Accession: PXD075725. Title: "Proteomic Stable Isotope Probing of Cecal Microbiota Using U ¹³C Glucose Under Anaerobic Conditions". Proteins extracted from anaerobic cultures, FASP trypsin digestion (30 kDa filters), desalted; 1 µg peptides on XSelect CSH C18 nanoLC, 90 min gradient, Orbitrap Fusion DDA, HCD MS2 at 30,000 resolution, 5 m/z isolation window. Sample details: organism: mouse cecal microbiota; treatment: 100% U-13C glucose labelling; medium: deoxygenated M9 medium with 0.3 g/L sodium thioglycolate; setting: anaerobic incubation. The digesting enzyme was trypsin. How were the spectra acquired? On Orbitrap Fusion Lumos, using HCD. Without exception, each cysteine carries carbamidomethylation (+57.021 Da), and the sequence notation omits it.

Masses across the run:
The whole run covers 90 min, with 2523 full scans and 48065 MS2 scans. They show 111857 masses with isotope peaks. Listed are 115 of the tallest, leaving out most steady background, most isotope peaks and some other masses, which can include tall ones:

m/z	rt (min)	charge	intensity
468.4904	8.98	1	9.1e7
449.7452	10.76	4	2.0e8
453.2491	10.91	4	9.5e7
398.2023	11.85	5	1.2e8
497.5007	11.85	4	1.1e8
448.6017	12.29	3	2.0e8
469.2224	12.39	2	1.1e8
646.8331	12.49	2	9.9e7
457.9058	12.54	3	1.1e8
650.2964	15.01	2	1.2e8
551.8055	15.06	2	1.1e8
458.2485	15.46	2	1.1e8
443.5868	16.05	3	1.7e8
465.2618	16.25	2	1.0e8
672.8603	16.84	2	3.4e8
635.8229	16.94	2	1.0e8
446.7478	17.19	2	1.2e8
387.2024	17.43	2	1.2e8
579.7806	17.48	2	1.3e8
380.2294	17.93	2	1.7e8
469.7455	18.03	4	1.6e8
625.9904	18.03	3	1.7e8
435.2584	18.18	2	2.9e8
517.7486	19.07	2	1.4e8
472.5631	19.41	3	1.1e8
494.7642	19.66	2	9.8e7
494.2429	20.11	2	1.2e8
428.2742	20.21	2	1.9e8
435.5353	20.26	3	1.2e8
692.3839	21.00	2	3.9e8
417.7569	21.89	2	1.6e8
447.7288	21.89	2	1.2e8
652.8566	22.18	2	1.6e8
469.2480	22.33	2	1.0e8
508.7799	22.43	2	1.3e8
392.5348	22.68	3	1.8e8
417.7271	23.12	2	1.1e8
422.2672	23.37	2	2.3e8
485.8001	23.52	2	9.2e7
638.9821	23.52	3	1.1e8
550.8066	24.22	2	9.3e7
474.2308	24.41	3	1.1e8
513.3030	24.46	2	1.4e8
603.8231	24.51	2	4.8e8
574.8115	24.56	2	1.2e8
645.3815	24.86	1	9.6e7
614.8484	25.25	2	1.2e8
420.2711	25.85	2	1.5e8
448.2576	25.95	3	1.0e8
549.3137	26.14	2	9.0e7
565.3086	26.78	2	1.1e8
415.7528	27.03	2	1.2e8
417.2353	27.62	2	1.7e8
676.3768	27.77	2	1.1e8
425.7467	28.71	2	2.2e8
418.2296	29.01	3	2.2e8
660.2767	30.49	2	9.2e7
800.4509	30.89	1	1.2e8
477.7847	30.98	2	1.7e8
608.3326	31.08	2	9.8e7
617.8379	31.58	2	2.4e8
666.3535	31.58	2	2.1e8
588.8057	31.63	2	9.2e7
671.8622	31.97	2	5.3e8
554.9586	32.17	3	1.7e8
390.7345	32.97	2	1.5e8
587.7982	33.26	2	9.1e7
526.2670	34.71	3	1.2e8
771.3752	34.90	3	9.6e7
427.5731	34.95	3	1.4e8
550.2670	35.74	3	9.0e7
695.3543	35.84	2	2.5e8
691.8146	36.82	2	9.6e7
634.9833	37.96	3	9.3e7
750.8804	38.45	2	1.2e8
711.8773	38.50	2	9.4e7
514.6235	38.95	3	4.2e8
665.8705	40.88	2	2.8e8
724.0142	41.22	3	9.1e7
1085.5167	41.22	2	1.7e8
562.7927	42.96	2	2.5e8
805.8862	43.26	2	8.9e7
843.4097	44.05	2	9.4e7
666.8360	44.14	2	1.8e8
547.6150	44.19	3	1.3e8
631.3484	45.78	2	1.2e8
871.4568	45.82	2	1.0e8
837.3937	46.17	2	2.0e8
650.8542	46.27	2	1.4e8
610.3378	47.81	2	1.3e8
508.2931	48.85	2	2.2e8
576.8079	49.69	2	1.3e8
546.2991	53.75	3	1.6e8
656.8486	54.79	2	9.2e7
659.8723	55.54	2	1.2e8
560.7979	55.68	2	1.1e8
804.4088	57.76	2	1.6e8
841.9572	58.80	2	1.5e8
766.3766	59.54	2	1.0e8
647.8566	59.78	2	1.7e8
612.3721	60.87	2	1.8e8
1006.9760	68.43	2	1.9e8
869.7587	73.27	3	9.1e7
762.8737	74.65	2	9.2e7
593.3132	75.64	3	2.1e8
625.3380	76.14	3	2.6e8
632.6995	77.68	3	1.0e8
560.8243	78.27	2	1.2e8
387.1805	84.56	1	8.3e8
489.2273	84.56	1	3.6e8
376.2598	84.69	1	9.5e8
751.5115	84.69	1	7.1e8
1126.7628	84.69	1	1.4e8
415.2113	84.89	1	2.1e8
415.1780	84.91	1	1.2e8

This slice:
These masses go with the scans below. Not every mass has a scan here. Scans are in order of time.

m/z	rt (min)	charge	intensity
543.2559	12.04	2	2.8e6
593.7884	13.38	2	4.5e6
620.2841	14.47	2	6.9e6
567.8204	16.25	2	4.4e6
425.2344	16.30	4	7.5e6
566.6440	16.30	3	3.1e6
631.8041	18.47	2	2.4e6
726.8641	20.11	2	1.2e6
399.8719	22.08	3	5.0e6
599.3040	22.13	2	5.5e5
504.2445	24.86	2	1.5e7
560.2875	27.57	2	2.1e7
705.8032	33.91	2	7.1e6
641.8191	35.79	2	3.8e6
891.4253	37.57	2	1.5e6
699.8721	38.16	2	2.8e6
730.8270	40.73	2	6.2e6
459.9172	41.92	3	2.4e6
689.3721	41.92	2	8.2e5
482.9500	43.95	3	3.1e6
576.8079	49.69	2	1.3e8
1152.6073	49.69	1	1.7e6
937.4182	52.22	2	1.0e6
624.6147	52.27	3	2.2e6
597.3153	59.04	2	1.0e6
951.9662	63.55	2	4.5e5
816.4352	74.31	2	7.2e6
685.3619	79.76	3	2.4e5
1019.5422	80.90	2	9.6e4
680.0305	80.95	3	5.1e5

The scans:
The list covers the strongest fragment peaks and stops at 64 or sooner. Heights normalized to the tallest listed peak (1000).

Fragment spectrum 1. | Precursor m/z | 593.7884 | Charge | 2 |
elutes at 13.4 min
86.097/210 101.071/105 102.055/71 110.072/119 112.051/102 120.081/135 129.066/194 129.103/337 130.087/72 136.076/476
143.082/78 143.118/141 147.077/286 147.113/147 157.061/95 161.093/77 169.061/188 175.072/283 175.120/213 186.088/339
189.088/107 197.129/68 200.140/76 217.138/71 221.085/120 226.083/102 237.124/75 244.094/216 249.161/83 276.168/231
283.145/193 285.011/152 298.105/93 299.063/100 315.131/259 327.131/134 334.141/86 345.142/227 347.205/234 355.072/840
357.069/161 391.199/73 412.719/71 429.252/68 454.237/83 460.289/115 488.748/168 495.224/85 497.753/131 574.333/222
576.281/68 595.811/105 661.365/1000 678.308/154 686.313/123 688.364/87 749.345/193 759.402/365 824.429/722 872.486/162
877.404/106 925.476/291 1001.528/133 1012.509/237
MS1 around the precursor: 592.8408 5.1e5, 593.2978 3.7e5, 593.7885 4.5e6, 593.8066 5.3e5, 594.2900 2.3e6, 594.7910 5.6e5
Marked peaks:
175.12: y1
276.17: y2
347.21: y3
460.29: y4
574.33: y5
661.37: y6
824.43: y7
412.72: y7++
925.48: y8
1012.51: y9
175.07: b2
454.24: y8-H2O++
497.75: y9-H2O++
157.06: b2-H2O
244.09: b3-H2O
345.14: b4-H2O
147.08: a2
161.09: int ST-CO
189.09: int ST
86.10: L/I immonium
136.08: Y immonium
Peptide matches:
  SSSTYSNLATR: 99%

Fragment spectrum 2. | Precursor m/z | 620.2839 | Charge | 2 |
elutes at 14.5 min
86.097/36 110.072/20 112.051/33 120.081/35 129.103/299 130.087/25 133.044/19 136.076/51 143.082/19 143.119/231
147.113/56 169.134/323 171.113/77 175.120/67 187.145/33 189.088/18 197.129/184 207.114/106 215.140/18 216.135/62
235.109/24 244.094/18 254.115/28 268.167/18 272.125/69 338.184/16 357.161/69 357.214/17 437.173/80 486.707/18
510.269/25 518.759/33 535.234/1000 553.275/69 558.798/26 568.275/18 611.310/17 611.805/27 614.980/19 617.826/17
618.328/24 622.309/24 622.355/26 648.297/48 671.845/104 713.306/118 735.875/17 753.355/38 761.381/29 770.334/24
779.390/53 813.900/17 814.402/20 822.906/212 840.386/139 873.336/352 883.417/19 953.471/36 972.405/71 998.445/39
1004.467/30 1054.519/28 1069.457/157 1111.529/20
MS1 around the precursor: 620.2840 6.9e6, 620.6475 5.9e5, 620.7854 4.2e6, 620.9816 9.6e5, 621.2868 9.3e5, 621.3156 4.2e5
Marked peaks:
175.12: y1
338.18: y2
553.28: y5
713.31: y6
357.16: y6++
873.34: y7
437.17: y7++
972.41: y8
486.71: y8++
1069.46: y9
535.23: y9++
171.11: b2
268.17: b3
143.12: a2
169.13: int VP-CO
197.13: int VP
207.11: int AY-CO
235.11: int AY
133.04: C(cam) immonium
136.08: Y immonium
Peptide matches:
  AVPVCCGSAYR: 99%

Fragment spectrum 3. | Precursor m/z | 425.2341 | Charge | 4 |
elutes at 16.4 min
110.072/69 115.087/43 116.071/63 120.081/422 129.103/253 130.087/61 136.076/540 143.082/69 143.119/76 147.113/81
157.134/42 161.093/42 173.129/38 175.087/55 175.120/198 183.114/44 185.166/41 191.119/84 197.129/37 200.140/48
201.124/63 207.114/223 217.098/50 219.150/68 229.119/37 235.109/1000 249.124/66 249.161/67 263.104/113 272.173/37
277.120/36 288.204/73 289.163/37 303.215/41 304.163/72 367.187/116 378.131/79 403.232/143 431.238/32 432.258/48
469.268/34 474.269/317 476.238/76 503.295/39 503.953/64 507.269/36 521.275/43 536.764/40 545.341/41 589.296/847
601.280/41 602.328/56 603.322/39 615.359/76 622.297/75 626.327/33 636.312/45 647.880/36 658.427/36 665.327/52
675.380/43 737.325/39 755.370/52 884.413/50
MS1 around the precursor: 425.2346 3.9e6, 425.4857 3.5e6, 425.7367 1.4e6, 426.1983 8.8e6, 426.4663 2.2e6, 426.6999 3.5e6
Marked peaks:
175.12: y1
303.22: y2
432.26: y3
545.34: y4
658.43: y5
647.88: y10++
503.95: y12+++
161.09: a2
110.07: H immonium
Peptide matches:
  STSQEKIHELIEKR: 90%

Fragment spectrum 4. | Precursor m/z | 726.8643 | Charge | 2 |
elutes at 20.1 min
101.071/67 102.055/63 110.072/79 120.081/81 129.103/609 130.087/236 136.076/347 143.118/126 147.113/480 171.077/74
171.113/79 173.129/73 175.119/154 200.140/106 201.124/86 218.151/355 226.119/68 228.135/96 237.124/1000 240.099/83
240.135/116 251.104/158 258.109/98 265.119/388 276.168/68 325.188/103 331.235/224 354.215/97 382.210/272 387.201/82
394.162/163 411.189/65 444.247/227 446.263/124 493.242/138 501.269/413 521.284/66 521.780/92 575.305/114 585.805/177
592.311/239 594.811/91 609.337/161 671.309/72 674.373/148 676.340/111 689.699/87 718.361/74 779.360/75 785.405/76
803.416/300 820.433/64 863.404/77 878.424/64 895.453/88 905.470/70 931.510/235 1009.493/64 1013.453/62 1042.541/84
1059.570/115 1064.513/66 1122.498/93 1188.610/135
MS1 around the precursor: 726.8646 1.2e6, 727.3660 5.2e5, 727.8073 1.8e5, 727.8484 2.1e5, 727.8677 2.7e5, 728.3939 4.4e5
Marked peaks:
147.11: y1
218.15: y2
331.24: y3
446.26: y4
575.31: y5
674.37: y6
803.42: y7
931.51: y8
1059.57: y9
1188.61: y10
594.81: y10++
676.34: y11++
265.12: b2
394.16: b3
779.36: b6
878.42: b7
1122.50: b9
129.10: y1-H2O
130.09: y1-NH3
200.14: y2-H2O
201.12: y2-NH3
785.41: y7-H2O
1042.54: y9-NH3
521.28: y9-H2O++
521.78: y9-NH3++
585.81: y10-H2O++
237.12: a2
240.10: int EQ-H2O
258.11: int EQ
101.07: Q immonium
102.06: E immonium
136.08: Y immonium
Peptide matches:
  TYEQKEVEDLAK: 99%

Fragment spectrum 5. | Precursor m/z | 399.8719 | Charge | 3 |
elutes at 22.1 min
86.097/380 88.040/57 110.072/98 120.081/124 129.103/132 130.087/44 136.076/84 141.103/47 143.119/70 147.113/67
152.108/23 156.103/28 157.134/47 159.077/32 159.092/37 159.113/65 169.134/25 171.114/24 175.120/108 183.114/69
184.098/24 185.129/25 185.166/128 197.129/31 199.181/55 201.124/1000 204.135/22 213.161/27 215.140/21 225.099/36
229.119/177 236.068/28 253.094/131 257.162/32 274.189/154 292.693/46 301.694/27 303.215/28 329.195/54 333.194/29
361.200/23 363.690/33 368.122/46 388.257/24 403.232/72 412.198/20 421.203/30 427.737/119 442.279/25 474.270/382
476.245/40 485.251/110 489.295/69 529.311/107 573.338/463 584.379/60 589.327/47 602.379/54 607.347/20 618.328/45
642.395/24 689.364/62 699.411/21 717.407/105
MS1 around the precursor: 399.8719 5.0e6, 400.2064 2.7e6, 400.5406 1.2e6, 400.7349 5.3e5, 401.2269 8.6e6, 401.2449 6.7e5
Marked peaks:
147.11: y1
303.22: y2
489.30: y3
602.38: y4
301.69: y4++
717.41: y5
427.74: y6++
485.25: y7++
229.12: b2
129.10: y1-H2O
130.09: y1-NH3
476.25: y7-H2O++
88.04: a1
201.12: a2
225.10: int DH-CO
253.09: int DH
368.12: int DHD
86.10: L/I immonium
110.07: H immonium
159.09: W immonium
Peptide matches:
  DLDHDLWRK: 99%

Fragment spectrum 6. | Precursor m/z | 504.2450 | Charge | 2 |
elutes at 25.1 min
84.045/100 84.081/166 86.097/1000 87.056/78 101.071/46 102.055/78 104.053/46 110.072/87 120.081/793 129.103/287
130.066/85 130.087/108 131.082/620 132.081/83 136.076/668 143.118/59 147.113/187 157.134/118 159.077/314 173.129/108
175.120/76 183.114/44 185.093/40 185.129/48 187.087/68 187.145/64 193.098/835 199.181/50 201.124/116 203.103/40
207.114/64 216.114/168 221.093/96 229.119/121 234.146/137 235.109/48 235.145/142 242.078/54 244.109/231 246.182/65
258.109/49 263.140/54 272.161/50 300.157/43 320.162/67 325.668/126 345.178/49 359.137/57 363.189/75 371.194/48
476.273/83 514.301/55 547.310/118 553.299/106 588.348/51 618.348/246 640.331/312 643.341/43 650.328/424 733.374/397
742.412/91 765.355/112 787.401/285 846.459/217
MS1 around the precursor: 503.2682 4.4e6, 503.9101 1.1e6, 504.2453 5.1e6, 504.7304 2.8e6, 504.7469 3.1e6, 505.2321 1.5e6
Marked peaks:
147.11: y1
246.18: y2
553.30: y5
640.33: y6
787.40: y7
221.09: b2
129.10: y1-H2O
130.09: y1-NH3
193.10: a2
84.08: K-NH3 immonium
120.08: F immonium
136.08: Y immonium
Peptide matches:
  GYFSGSYVK: 99%

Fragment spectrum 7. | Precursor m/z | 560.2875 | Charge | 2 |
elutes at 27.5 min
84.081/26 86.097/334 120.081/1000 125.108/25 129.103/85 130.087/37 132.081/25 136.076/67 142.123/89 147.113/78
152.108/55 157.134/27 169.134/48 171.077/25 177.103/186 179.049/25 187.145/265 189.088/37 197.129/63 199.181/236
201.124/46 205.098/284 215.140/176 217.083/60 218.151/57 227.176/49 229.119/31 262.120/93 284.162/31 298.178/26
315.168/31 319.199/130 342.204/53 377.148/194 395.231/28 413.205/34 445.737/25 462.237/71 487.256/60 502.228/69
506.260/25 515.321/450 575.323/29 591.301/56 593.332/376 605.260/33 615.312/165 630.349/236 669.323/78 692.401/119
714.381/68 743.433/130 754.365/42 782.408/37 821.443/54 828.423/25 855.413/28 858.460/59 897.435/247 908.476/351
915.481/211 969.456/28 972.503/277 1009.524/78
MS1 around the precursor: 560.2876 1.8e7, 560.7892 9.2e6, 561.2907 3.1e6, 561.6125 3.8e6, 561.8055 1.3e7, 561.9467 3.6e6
Marked peaks:
147.11: y1
218.15: y2
319.20: y3
515.32: y5
630.35: y6
743.43: y7
858.46: y8
915.48: y9
972.50: y10
205.10: b2
262.12: b3
377.15: b4
605.26: b6
129.10: y1-H2O
130.09: y1-NH3
201.12: y2-NH3
177.10: a2
169.13: int PV-CO
197.13: int PV
229.12: int DI
298.18: int PVT
413.21: int DPVT
84.08: K-NH3 immonium
86.10: L/I immonium
120.08: F immonium
Peptide matches:
  FGGDIDPVTAK: 99%

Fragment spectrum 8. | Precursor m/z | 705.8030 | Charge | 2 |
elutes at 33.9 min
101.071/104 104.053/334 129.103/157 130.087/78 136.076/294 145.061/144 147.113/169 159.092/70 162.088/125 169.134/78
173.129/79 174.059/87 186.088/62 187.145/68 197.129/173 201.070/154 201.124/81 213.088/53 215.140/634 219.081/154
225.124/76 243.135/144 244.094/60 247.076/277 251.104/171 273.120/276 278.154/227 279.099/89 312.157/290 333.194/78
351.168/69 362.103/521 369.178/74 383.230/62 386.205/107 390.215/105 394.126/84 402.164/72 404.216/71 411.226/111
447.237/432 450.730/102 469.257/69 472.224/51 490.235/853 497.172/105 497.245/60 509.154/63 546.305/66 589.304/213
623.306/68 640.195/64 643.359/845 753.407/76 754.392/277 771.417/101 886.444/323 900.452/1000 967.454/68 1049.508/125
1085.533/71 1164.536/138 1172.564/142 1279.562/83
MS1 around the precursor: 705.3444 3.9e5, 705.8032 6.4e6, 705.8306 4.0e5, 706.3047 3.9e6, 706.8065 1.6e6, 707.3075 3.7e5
Marked peaks:
147.11: y1
333.19: y2
390.22: y3
447.24: y4
546.31: y5
643.36: y6
771.42: y7
886.44: y8
1049.51: y9
1164.54: y10
1279.56: y11
247.08: b2
362.10: b3
640.20: b5
129.10: y1-H2O
130.09: y1-NH3
754.39: y7-NH3
219.08: a2
169.13: int PV-CO
197.13: int PV
244.09: int DQ
251.10: int DY-CO
279.10: int DY
394.13: int DDY
509.15: int DDYD
101.07: Q immonium
104.05: M immonium
136.08: Y immonium
159.09: W immonium
Peptide matches:
  MDDYDQPVGGWK: 99%

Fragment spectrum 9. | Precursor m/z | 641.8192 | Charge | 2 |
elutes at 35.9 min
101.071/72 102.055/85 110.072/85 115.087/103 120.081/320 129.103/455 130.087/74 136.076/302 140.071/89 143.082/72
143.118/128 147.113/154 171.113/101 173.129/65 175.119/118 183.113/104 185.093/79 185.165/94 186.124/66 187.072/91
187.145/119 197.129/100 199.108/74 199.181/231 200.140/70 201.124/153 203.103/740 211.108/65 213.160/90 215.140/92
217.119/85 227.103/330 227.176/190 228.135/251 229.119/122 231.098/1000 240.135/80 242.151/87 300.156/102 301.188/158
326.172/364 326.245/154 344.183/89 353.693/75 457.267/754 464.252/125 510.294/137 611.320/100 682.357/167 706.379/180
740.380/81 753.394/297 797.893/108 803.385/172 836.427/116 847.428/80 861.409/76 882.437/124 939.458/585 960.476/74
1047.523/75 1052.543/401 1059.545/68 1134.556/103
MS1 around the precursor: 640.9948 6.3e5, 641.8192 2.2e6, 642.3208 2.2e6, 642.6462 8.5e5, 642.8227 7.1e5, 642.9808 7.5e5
Marked peaks:
147.11: y1
301.19: y3
464.25: y4
611.32: y5
682.36: y6
753.39: y7
882.44: y8
939.46: y9
1052.54: y10
231.10: b2
344.18: b3
129.10: y1-H2O
130.09: y1-NH3
326.17: b3-H2O
203.10: a2
115.09: int AA-CO
143.08: int AA
143.12: int LG-CO
171.11: int LG
187.07: int GE
300.16: int ELG
102.06: E immonium
120.08: F immonium
136.08: Y immonium
Peptide matches:
  TELGEAAFYGPK: 99%

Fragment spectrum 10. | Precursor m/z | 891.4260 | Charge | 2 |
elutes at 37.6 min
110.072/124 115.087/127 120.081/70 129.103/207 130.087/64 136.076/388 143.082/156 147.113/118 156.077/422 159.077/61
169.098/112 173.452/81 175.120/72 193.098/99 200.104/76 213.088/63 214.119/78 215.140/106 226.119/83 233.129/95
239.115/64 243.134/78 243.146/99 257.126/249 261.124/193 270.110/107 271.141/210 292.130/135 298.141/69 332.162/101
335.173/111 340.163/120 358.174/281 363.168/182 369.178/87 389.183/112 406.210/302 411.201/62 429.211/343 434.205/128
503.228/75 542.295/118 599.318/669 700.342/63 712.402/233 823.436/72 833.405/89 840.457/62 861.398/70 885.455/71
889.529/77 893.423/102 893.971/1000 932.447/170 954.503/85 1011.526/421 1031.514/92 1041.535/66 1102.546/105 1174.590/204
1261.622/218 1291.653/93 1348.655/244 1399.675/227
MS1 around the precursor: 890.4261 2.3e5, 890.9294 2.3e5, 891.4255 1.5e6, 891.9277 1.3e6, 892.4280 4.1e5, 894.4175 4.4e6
Marked peaks:
156.08: y1
257.13: y2
358.17: y3
429.21: y4
542.30: y5
599.32: y6
712.40: y7
840.46: y8
954.50: y9
1011.53: y10
1174.59: y11
1261.62: y12
1348.66: y13
143.08: b2
214.12: b3
271.14: b4
434.21: b5
239.12: y2-H2O
340.16: y3-H2O
411.20: y4-H2O
823.44: y8-NH3
503.23: b6-H2O
115.09: a2
243.15: a4
406.21: a5
200.10: int AAG
292.13: int AGY
363.17: int AAGY
110.07: H immonium
136.08: Y immonium
Peptide matches:
  AAAGYSSYGNQIGLATTH: 99%

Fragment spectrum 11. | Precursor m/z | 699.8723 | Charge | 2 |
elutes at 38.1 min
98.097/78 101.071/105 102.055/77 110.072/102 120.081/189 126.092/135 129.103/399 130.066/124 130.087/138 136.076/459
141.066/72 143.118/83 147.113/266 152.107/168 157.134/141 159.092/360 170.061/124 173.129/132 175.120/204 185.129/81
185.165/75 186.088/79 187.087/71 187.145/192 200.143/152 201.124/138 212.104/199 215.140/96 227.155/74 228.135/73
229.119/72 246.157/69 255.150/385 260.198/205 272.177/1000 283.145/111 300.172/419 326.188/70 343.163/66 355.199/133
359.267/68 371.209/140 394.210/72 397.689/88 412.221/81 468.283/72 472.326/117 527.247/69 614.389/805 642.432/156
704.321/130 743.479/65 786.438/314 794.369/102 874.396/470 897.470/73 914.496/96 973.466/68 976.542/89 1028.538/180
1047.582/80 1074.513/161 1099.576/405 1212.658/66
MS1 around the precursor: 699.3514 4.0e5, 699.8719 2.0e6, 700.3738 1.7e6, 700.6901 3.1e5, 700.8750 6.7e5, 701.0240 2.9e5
Marked peaks:
147.11: y1
260.20: y2
359.27: y3
614.39: y6
786.44: y8
914.50: y9
1028.54: y10
1099.58: y11
1212.66: y12
300.17: b2
371.21: b3
129.10: y1-H2O
130.09: y1-NH3
897.47: y9-NH3
272.18: a2
157.13: int LA-CO
185.13: int LA
186.09: int AN
355.20: int PSAV
468.28: int PSAVI
101.07: Q immonium
159.09: W immonium
Peptide matches:
  WLANQGDPSAVIK: 99%

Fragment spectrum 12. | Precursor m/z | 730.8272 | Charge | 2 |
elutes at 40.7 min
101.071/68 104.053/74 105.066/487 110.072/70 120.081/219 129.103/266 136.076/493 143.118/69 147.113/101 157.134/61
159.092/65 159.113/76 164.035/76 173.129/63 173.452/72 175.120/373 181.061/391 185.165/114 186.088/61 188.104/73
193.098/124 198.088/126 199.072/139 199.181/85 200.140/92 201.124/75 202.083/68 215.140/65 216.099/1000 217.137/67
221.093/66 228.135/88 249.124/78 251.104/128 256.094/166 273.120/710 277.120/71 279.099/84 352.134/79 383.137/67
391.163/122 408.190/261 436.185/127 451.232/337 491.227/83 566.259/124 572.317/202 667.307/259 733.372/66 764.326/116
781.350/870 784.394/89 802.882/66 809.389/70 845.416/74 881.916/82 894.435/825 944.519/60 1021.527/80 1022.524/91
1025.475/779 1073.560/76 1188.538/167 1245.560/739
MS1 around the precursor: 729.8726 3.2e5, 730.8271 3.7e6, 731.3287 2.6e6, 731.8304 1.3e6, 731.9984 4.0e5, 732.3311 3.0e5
Marked peaks:
175.12: y1
451.23: y3
566.26: y4
667.31: y5
781.35: y6
894.44: y7
1025.48: y8
1188.54: y9
1245.56: y10
216.10: b2
273.12: b3
436.19: b4
764.33: y6-NH3
198.09: b2-H2O
199.07: b2-NH3
256.09: b3-NH3
188.10: a2
408.19: a4
186.09: int QG
193.10: int GY-CO
200.14: int IN-CO
221.09: int GY
228.14: int IN
249.12: int FE-CO
277.12: int FE
352.13: int GYM
101.07: Q immonium
104.05: M immonium
120.08: F immonium
136.08: Y immonium
Peptide matches:
  SQGYMINTDFER: 99%

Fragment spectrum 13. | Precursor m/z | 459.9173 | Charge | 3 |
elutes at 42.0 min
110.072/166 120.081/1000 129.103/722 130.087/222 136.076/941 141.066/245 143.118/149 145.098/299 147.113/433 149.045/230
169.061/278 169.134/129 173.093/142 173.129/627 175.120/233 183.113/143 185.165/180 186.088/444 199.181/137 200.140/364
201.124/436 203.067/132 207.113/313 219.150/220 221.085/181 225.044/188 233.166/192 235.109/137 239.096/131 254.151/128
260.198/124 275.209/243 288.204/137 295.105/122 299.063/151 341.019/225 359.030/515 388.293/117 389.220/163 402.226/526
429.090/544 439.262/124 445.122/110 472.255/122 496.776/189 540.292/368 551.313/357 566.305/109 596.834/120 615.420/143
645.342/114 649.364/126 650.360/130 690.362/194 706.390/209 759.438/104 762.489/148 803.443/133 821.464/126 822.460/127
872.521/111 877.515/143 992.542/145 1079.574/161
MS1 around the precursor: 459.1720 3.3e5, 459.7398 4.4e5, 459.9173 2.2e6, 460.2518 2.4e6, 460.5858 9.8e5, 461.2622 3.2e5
Marked peaks:
147.11: y1
275.21: y2
388.29: y3
615.42: y5
762.49: y6
877.52: y7
439.26: y7++
992.54: y8
496.78: y8++
1079.57: y9
540.29: y9++
596.83: y10++
186.09: b2
129.10: y1-H2O
130.09: y1-NH3
645.34: y11-NH3++
169.06: b2-NH3
120.08: F immonium
Peptide matches:
  ANLSDDFNLIKK: 99%

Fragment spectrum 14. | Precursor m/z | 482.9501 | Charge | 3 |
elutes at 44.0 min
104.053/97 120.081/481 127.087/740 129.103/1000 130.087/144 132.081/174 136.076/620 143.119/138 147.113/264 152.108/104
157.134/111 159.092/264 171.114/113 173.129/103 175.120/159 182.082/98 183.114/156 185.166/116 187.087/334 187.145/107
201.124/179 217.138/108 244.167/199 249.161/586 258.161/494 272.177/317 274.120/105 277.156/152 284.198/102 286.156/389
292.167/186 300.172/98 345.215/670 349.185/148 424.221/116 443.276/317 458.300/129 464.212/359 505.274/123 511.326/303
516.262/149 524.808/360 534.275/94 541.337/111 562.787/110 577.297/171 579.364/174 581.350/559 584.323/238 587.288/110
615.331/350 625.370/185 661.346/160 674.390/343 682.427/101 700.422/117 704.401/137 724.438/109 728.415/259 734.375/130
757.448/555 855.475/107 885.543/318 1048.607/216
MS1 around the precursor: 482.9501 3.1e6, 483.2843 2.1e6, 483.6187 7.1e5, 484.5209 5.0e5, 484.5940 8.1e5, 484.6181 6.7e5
Marked peaks:
147.11: y1
345.22: y3
458.30: y4
700.42: y6
757.45: y7
885.54: y8
443.28: y8++
1048.61: y9
524.81: y9++
581.35: y10++
674.39: y11++
286.16: b2
129.10: y1-H2O
130.09: y1-NH3
258.16: a2
136.08: Y immonium
159.09: W immonium
Peptide matches:
  VWIYKGEILPTK: 99%

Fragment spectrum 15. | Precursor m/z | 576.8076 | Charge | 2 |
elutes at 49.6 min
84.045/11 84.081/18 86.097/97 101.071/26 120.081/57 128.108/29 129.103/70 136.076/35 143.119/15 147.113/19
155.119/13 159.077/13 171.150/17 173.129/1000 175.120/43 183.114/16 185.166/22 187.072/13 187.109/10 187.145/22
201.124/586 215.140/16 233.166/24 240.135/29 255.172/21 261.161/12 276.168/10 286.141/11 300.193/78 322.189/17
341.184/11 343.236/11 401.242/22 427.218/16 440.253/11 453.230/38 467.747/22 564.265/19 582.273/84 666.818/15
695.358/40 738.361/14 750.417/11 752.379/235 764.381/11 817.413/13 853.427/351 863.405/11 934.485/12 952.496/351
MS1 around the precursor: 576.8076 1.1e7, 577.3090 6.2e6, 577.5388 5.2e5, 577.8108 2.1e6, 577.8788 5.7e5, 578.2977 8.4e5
Marked peaks:
175.12: y1
322.19: y2
453.23: y3
582.27: y4
695.36: y5
752.38: y6
853.43: y7
427.22: y7++
952.50: y8
201.12: b2
300.19: b3
401.24: b4
564.27: y4-H2O
934.49: y8-H2O
467.75: y8-H2O++
183.11: b2-H2O
440.25: b5-H2O
173.13: a2
159.08: int TG
84.05: E-H2O immonium
86.10: L/I immonium
120.08: F immonium
Peptide matches:
  TVVTGIEMFR: 99%

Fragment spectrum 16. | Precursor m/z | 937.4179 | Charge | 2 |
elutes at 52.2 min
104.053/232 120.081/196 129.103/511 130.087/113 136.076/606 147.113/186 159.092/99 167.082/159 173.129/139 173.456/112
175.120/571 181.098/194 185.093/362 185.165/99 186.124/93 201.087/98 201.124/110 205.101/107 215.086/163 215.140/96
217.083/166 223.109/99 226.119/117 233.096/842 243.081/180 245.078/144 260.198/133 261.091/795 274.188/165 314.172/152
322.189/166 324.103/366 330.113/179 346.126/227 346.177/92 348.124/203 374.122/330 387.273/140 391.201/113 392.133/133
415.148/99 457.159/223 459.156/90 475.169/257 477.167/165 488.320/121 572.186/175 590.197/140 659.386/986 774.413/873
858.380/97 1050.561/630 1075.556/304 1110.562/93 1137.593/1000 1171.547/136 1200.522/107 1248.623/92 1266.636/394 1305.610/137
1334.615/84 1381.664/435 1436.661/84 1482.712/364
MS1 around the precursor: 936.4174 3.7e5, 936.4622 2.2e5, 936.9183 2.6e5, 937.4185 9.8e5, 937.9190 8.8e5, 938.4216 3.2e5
Marked peaks:
147.11: y1
260.20: y2
858.38: y7
1171.55: y10
1334.62: y11
324.10: b2
129.10: y1-H2O
130.09: y1-NH3
136.08: Y immonium
Peptide matches:
  YCITYALEHCADDIK selected as M+2: 60%
  other: 40%

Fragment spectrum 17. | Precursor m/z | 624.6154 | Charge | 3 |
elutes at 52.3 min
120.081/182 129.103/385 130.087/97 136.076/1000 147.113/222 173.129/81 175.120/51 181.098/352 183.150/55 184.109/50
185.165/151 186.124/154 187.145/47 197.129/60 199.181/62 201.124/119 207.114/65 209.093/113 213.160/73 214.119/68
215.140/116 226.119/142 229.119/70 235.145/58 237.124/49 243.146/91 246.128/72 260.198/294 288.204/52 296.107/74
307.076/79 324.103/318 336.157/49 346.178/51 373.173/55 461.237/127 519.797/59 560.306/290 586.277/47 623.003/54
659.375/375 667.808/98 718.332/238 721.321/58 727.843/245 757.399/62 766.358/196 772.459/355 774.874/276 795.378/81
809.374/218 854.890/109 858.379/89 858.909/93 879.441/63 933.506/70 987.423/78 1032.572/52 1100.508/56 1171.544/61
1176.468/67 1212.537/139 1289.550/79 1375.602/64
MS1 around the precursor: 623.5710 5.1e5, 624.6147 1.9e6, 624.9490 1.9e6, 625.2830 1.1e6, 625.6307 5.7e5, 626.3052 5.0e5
Marked peaks:
147.11: y1
260.20: y2
721.32: y6
858.38: y7
987.42: y8
1100.51: y9
1171.54: y10
586.28: y10++
667.81: y11++
718.33: y12++
774.87: y13++
854.89: y14++
324.10: b2
129.10: y1-H2O
130.09: y1-NH3
766.36: y13-NH3++
296.11: a2
336.16: int TYA
136.08: Y immonium
Peptide matches:
  YCITYALEHCADDIK: 99%

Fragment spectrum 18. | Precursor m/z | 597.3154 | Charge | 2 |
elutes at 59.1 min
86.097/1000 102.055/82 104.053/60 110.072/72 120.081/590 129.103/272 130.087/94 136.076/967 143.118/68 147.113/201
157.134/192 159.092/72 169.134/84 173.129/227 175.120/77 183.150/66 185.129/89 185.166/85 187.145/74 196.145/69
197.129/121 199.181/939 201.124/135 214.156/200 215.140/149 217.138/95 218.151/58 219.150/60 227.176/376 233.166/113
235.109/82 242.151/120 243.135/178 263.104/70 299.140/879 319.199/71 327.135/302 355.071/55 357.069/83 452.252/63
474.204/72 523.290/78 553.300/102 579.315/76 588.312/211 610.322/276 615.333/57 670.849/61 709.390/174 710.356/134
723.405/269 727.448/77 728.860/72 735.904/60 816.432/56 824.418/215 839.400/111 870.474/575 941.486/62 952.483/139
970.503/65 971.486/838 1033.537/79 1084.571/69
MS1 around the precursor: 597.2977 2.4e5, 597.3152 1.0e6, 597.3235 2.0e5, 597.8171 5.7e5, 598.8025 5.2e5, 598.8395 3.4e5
Marked peaks:
147.11: y1
579.32: y5
710.36: y6
839.40: y7
952.48: y8
242.15: b2
129.10: y1-H2O
130.09: y1-NH3
214.16: a2
588.31: precursor-H2O++
86.10: L/I immonium
102.06: E immonium
104.05: M immonium
120.08: F immonium
Peptide matches:
  QILEMADFVK: 85%
  QLIEMLGDFK: 10%
The evidence is split between these peptides.

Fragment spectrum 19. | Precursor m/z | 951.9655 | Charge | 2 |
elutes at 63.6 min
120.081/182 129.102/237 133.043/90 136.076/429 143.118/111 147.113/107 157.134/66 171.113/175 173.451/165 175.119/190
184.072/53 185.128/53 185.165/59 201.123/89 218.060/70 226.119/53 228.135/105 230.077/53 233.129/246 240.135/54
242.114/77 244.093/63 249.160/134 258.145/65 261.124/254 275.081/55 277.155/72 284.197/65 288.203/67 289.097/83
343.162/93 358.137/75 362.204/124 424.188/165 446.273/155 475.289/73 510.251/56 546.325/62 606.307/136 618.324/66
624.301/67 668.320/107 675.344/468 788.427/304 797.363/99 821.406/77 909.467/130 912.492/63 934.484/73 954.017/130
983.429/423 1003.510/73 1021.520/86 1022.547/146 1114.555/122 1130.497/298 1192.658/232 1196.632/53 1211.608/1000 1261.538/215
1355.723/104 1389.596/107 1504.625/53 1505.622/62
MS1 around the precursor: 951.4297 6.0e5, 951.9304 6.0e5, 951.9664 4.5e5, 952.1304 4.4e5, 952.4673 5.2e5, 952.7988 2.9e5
Marked peaks:
147.11: y1
362.20: y3
475.29: y4
546.33: y5
909.47: y8
1022.55: y9
1192.66: y11
1355.72: y12
129.10: y1-H2O
258.15: y2-NH3
242.11: b3-H2O
120.08: F immonium
133.04: C(cam) immonium
136.08: Y immonium
Peptide matches:
  GTTCQYGLIDTFALSQK: 99%
Likely co-fragmented peptide: VALNDGAMFGEEGTGFMR/2 at m/z 951.43, with b2 171.11, y1 175.12, b3 284.20, y4 510.25, y6 668.32, y7 797.36, y9 983.43, y10 1130.50, y11 1261.54, y13 1389.60, y14 1504.63

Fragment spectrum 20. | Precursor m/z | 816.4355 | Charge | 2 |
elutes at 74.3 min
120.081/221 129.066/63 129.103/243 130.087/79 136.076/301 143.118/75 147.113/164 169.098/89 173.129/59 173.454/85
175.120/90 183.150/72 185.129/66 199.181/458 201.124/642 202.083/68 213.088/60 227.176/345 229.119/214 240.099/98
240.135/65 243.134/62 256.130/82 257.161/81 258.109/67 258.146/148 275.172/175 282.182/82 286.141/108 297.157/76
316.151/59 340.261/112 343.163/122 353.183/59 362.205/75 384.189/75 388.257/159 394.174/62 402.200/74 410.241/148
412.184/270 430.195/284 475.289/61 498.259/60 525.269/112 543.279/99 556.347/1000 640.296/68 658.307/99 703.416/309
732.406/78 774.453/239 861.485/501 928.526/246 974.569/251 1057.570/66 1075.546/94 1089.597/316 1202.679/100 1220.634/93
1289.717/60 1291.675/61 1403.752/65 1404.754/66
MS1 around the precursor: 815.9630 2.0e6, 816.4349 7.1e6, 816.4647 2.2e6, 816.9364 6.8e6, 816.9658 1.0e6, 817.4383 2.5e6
Marked peaks:
147.11: y1
275.17: y2
388.26: y3
556.35: y5
703.42: y6
774.45: y7
861.49: y8
974.57: y9
1089.60: y10
1202.68: y11
1289.72: y12
1403.75: y14
229.12: b2
286.14: b3
343.16: b4
430.20: b5
543.28: b6
658.31: b7
129.10: y1-H2O
130.09: y1-NH3
257.16: y2-H2O
412.18: b5-H2O
525.27: b6-H2O
640.30: b7-H2O
201.12: a2
258.15: a3
402.20: a5
169.10: int PA
185.13: int AL
202.08: int GGS
282.18: int PAL
316.15: int SLD
410.24: int PALQ
120.08: F immonium
Peptide matches:
  DLGGSLDLSAFPALQK: 99%
Likely co-fragmented peptide: IILAYEPVWAIGTGK/2 at m/z 815.96, with b2 227.18, b3 340.26, y4 362.21, y5 475.29, y7 732.41, y9 928.53, y10 1057.57, y11 1220.63, y12 1291.68, y13 1404.75

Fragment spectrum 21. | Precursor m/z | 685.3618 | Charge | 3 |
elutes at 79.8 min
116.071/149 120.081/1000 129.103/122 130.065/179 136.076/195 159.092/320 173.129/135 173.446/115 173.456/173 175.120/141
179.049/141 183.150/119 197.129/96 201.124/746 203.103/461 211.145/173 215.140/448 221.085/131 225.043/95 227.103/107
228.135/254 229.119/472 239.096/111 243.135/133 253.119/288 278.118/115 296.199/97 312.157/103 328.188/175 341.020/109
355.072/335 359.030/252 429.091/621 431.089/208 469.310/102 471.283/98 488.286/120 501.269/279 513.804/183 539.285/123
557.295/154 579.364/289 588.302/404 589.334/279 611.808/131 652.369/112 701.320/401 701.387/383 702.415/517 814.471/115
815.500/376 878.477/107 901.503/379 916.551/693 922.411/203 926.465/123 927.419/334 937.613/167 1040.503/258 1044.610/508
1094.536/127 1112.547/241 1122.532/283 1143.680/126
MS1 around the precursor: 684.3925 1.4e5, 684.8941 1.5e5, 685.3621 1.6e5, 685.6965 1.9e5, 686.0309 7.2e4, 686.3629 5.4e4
Marked peaks:
501.27: y4
588.30: y5
701.39: y6
814.47: y7
901.50: y8
701.32: b6
927.42: b8
1040.50: b9
129.10: y1-H2O
Peptide matches:
  M[Oxidation]PEDVLPEIISILSPEQK: 90%

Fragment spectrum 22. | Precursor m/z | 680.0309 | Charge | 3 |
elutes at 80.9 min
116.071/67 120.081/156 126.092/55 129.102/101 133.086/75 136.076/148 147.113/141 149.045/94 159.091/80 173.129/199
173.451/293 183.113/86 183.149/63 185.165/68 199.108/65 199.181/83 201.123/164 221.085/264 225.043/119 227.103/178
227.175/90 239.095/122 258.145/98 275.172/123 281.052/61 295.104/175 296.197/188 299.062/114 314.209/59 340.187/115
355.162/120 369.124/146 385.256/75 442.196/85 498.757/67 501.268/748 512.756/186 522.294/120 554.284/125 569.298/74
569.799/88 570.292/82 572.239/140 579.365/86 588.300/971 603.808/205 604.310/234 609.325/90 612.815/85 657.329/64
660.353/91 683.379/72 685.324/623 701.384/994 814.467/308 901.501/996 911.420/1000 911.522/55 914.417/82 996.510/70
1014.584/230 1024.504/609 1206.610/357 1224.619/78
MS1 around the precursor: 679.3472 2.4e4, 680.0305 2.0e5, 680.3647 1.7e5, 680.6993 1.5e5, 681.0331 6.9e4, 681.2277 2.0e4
Compared with scan 21, the neutral mass is about 15.99 Da lighter. Shared peaks include that scan's y4, y5, y6, y7 and y8. Shifted by that mass: scan 21's b6 to 685.32, b8 to 911.42, b9 to 1024.50.
Marked peaks:
147.11: y1
275.17: y2
501.27: y4
588.30: y5
701.38: y6
814.47: y7
901.50: y8
1014.58: y9
572.24: b5
685.32: b6
911.42: b8
1024.50: b9
1224.62: b11
129.10: y1-H2O
258.15: y2-NH3
570.29: y5-H2O
683.38: y6-H2O
1206.61: b11-H2O
657.33: a6
996.51: a9
173.13: int IS-CO
183.11: int IS-H2O
199.11: int PE-CO
199.18: int II-CO
201.12: int IS
227.10: int PE
227.18: int II
296.20: int IIS-H2O
314.21: int IIS
340.19: int LPE
355.16: int PEQ
442.20: int SPEQ
554.28: int PEDVL
Peptide matches:
  MPEDVLPEIISILSPEQK: 98%

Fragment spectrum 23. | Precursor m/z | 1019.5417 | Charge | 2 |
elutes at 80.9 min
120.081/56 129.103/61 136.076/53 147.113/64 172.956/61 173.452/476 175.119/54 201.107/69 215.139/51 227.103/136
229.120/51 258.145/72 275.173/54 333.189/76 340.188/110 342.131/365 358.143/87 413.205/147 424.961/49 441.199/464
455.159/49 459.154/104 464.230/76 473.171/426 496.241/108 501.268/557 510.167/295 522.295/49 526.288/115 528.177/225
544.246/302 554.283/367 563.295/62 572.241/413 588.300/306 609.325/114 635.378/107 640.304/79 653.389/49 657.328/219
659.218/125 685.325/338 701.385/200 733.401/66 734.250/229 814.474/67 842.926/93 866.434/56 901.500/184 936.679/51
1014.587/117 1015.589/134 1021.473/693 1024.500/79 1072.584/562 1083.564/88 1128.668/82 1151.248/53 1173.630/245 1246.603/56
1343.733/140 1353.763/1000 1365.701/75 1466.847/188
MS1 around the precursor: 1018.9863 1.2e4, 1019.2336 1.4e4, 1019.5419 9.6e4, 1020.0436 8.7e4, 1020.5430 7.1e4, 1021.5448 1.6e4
Same neutral mass as scan 22, at another charge and at about the same time. Recurring here: that scan's y1, y2, y4, y5, y6, y7, y8 and y9.
Marked peaks:
147.11: y1
275.17: y2
501.27: y4
588.30: y5
701.39: y6
814.47: y7
901.50: y8
1014.59: y9
1353.76: y12
1466.85: y13
358.14: b3
473.17: b4
572.24: b5
685.33: b6
1024.50: b9
129.10: y1-H2O
258.15: y2-NH3
455.16: b4-H2O
201.11: a2
544.25: a5
657.33: a6
340.19: int LPE
342.13: int PED
441.20: int PEDV
554.28: int PEDVL
653.39: int PEIISI
1015.59: y9 13C
Peptide matches:
  MPEDVLPEIISILSPEQK: 99%

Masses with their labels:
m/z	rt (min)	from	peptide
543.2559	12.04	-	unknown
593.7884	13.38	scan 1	SSSTYSNLATR
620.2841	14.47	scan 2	AVPVCCGSAYR
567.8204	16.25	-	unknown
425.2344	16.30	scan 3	STSQEKIHELIEKR
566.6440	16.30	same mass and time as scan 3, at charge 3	STSQEKIHELIEKR
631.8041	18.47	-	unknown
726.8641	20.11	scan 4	TYEQKEVEDLAK
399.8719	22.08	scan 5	DLDHDLWRK
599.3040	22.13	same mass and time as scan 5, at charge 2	DLDHDLWRK
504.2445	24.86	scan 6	GYFSGSYVK
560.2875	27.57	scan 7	FGGDIDPVTAK
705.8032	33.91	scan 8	MDDYDQPVGGWK
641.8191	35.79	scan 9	TELGEAAFYGPK
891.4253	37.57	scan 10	AAAGYSSYGNQIGLATTH
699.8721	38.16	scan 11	WLANQGDPSAVIK
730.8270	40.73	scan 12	SQGYMINTDFER
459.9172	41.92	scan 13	ANLSDDFNLIKK
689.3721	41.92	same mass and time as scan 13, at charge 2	ANLSDDFNLIKK
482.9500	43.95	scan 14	VWIYKGEILPTK
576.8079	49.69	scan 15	TVVTGIEMFR
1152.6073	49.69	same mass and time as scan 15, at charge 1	TVVTGIEMFR
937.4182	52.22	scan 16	YCITYALEHCADDIK selected as M+2 (uncertain)
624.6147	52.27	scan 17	YCITYALEHCADDIK
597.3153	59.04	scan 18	QILEMADFVK
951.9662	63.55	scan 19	GTTCQYGLIDTFALSQK
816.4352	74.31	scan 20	DLGGSLDLSAFPALQK
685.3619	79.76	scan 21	M[Oxidation]PEDVLPEIISILSPEQK
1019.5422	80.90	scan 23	MPEDVLPEIISILSPEQK
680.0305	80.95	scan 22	MPEDVLPEIISILSPEQK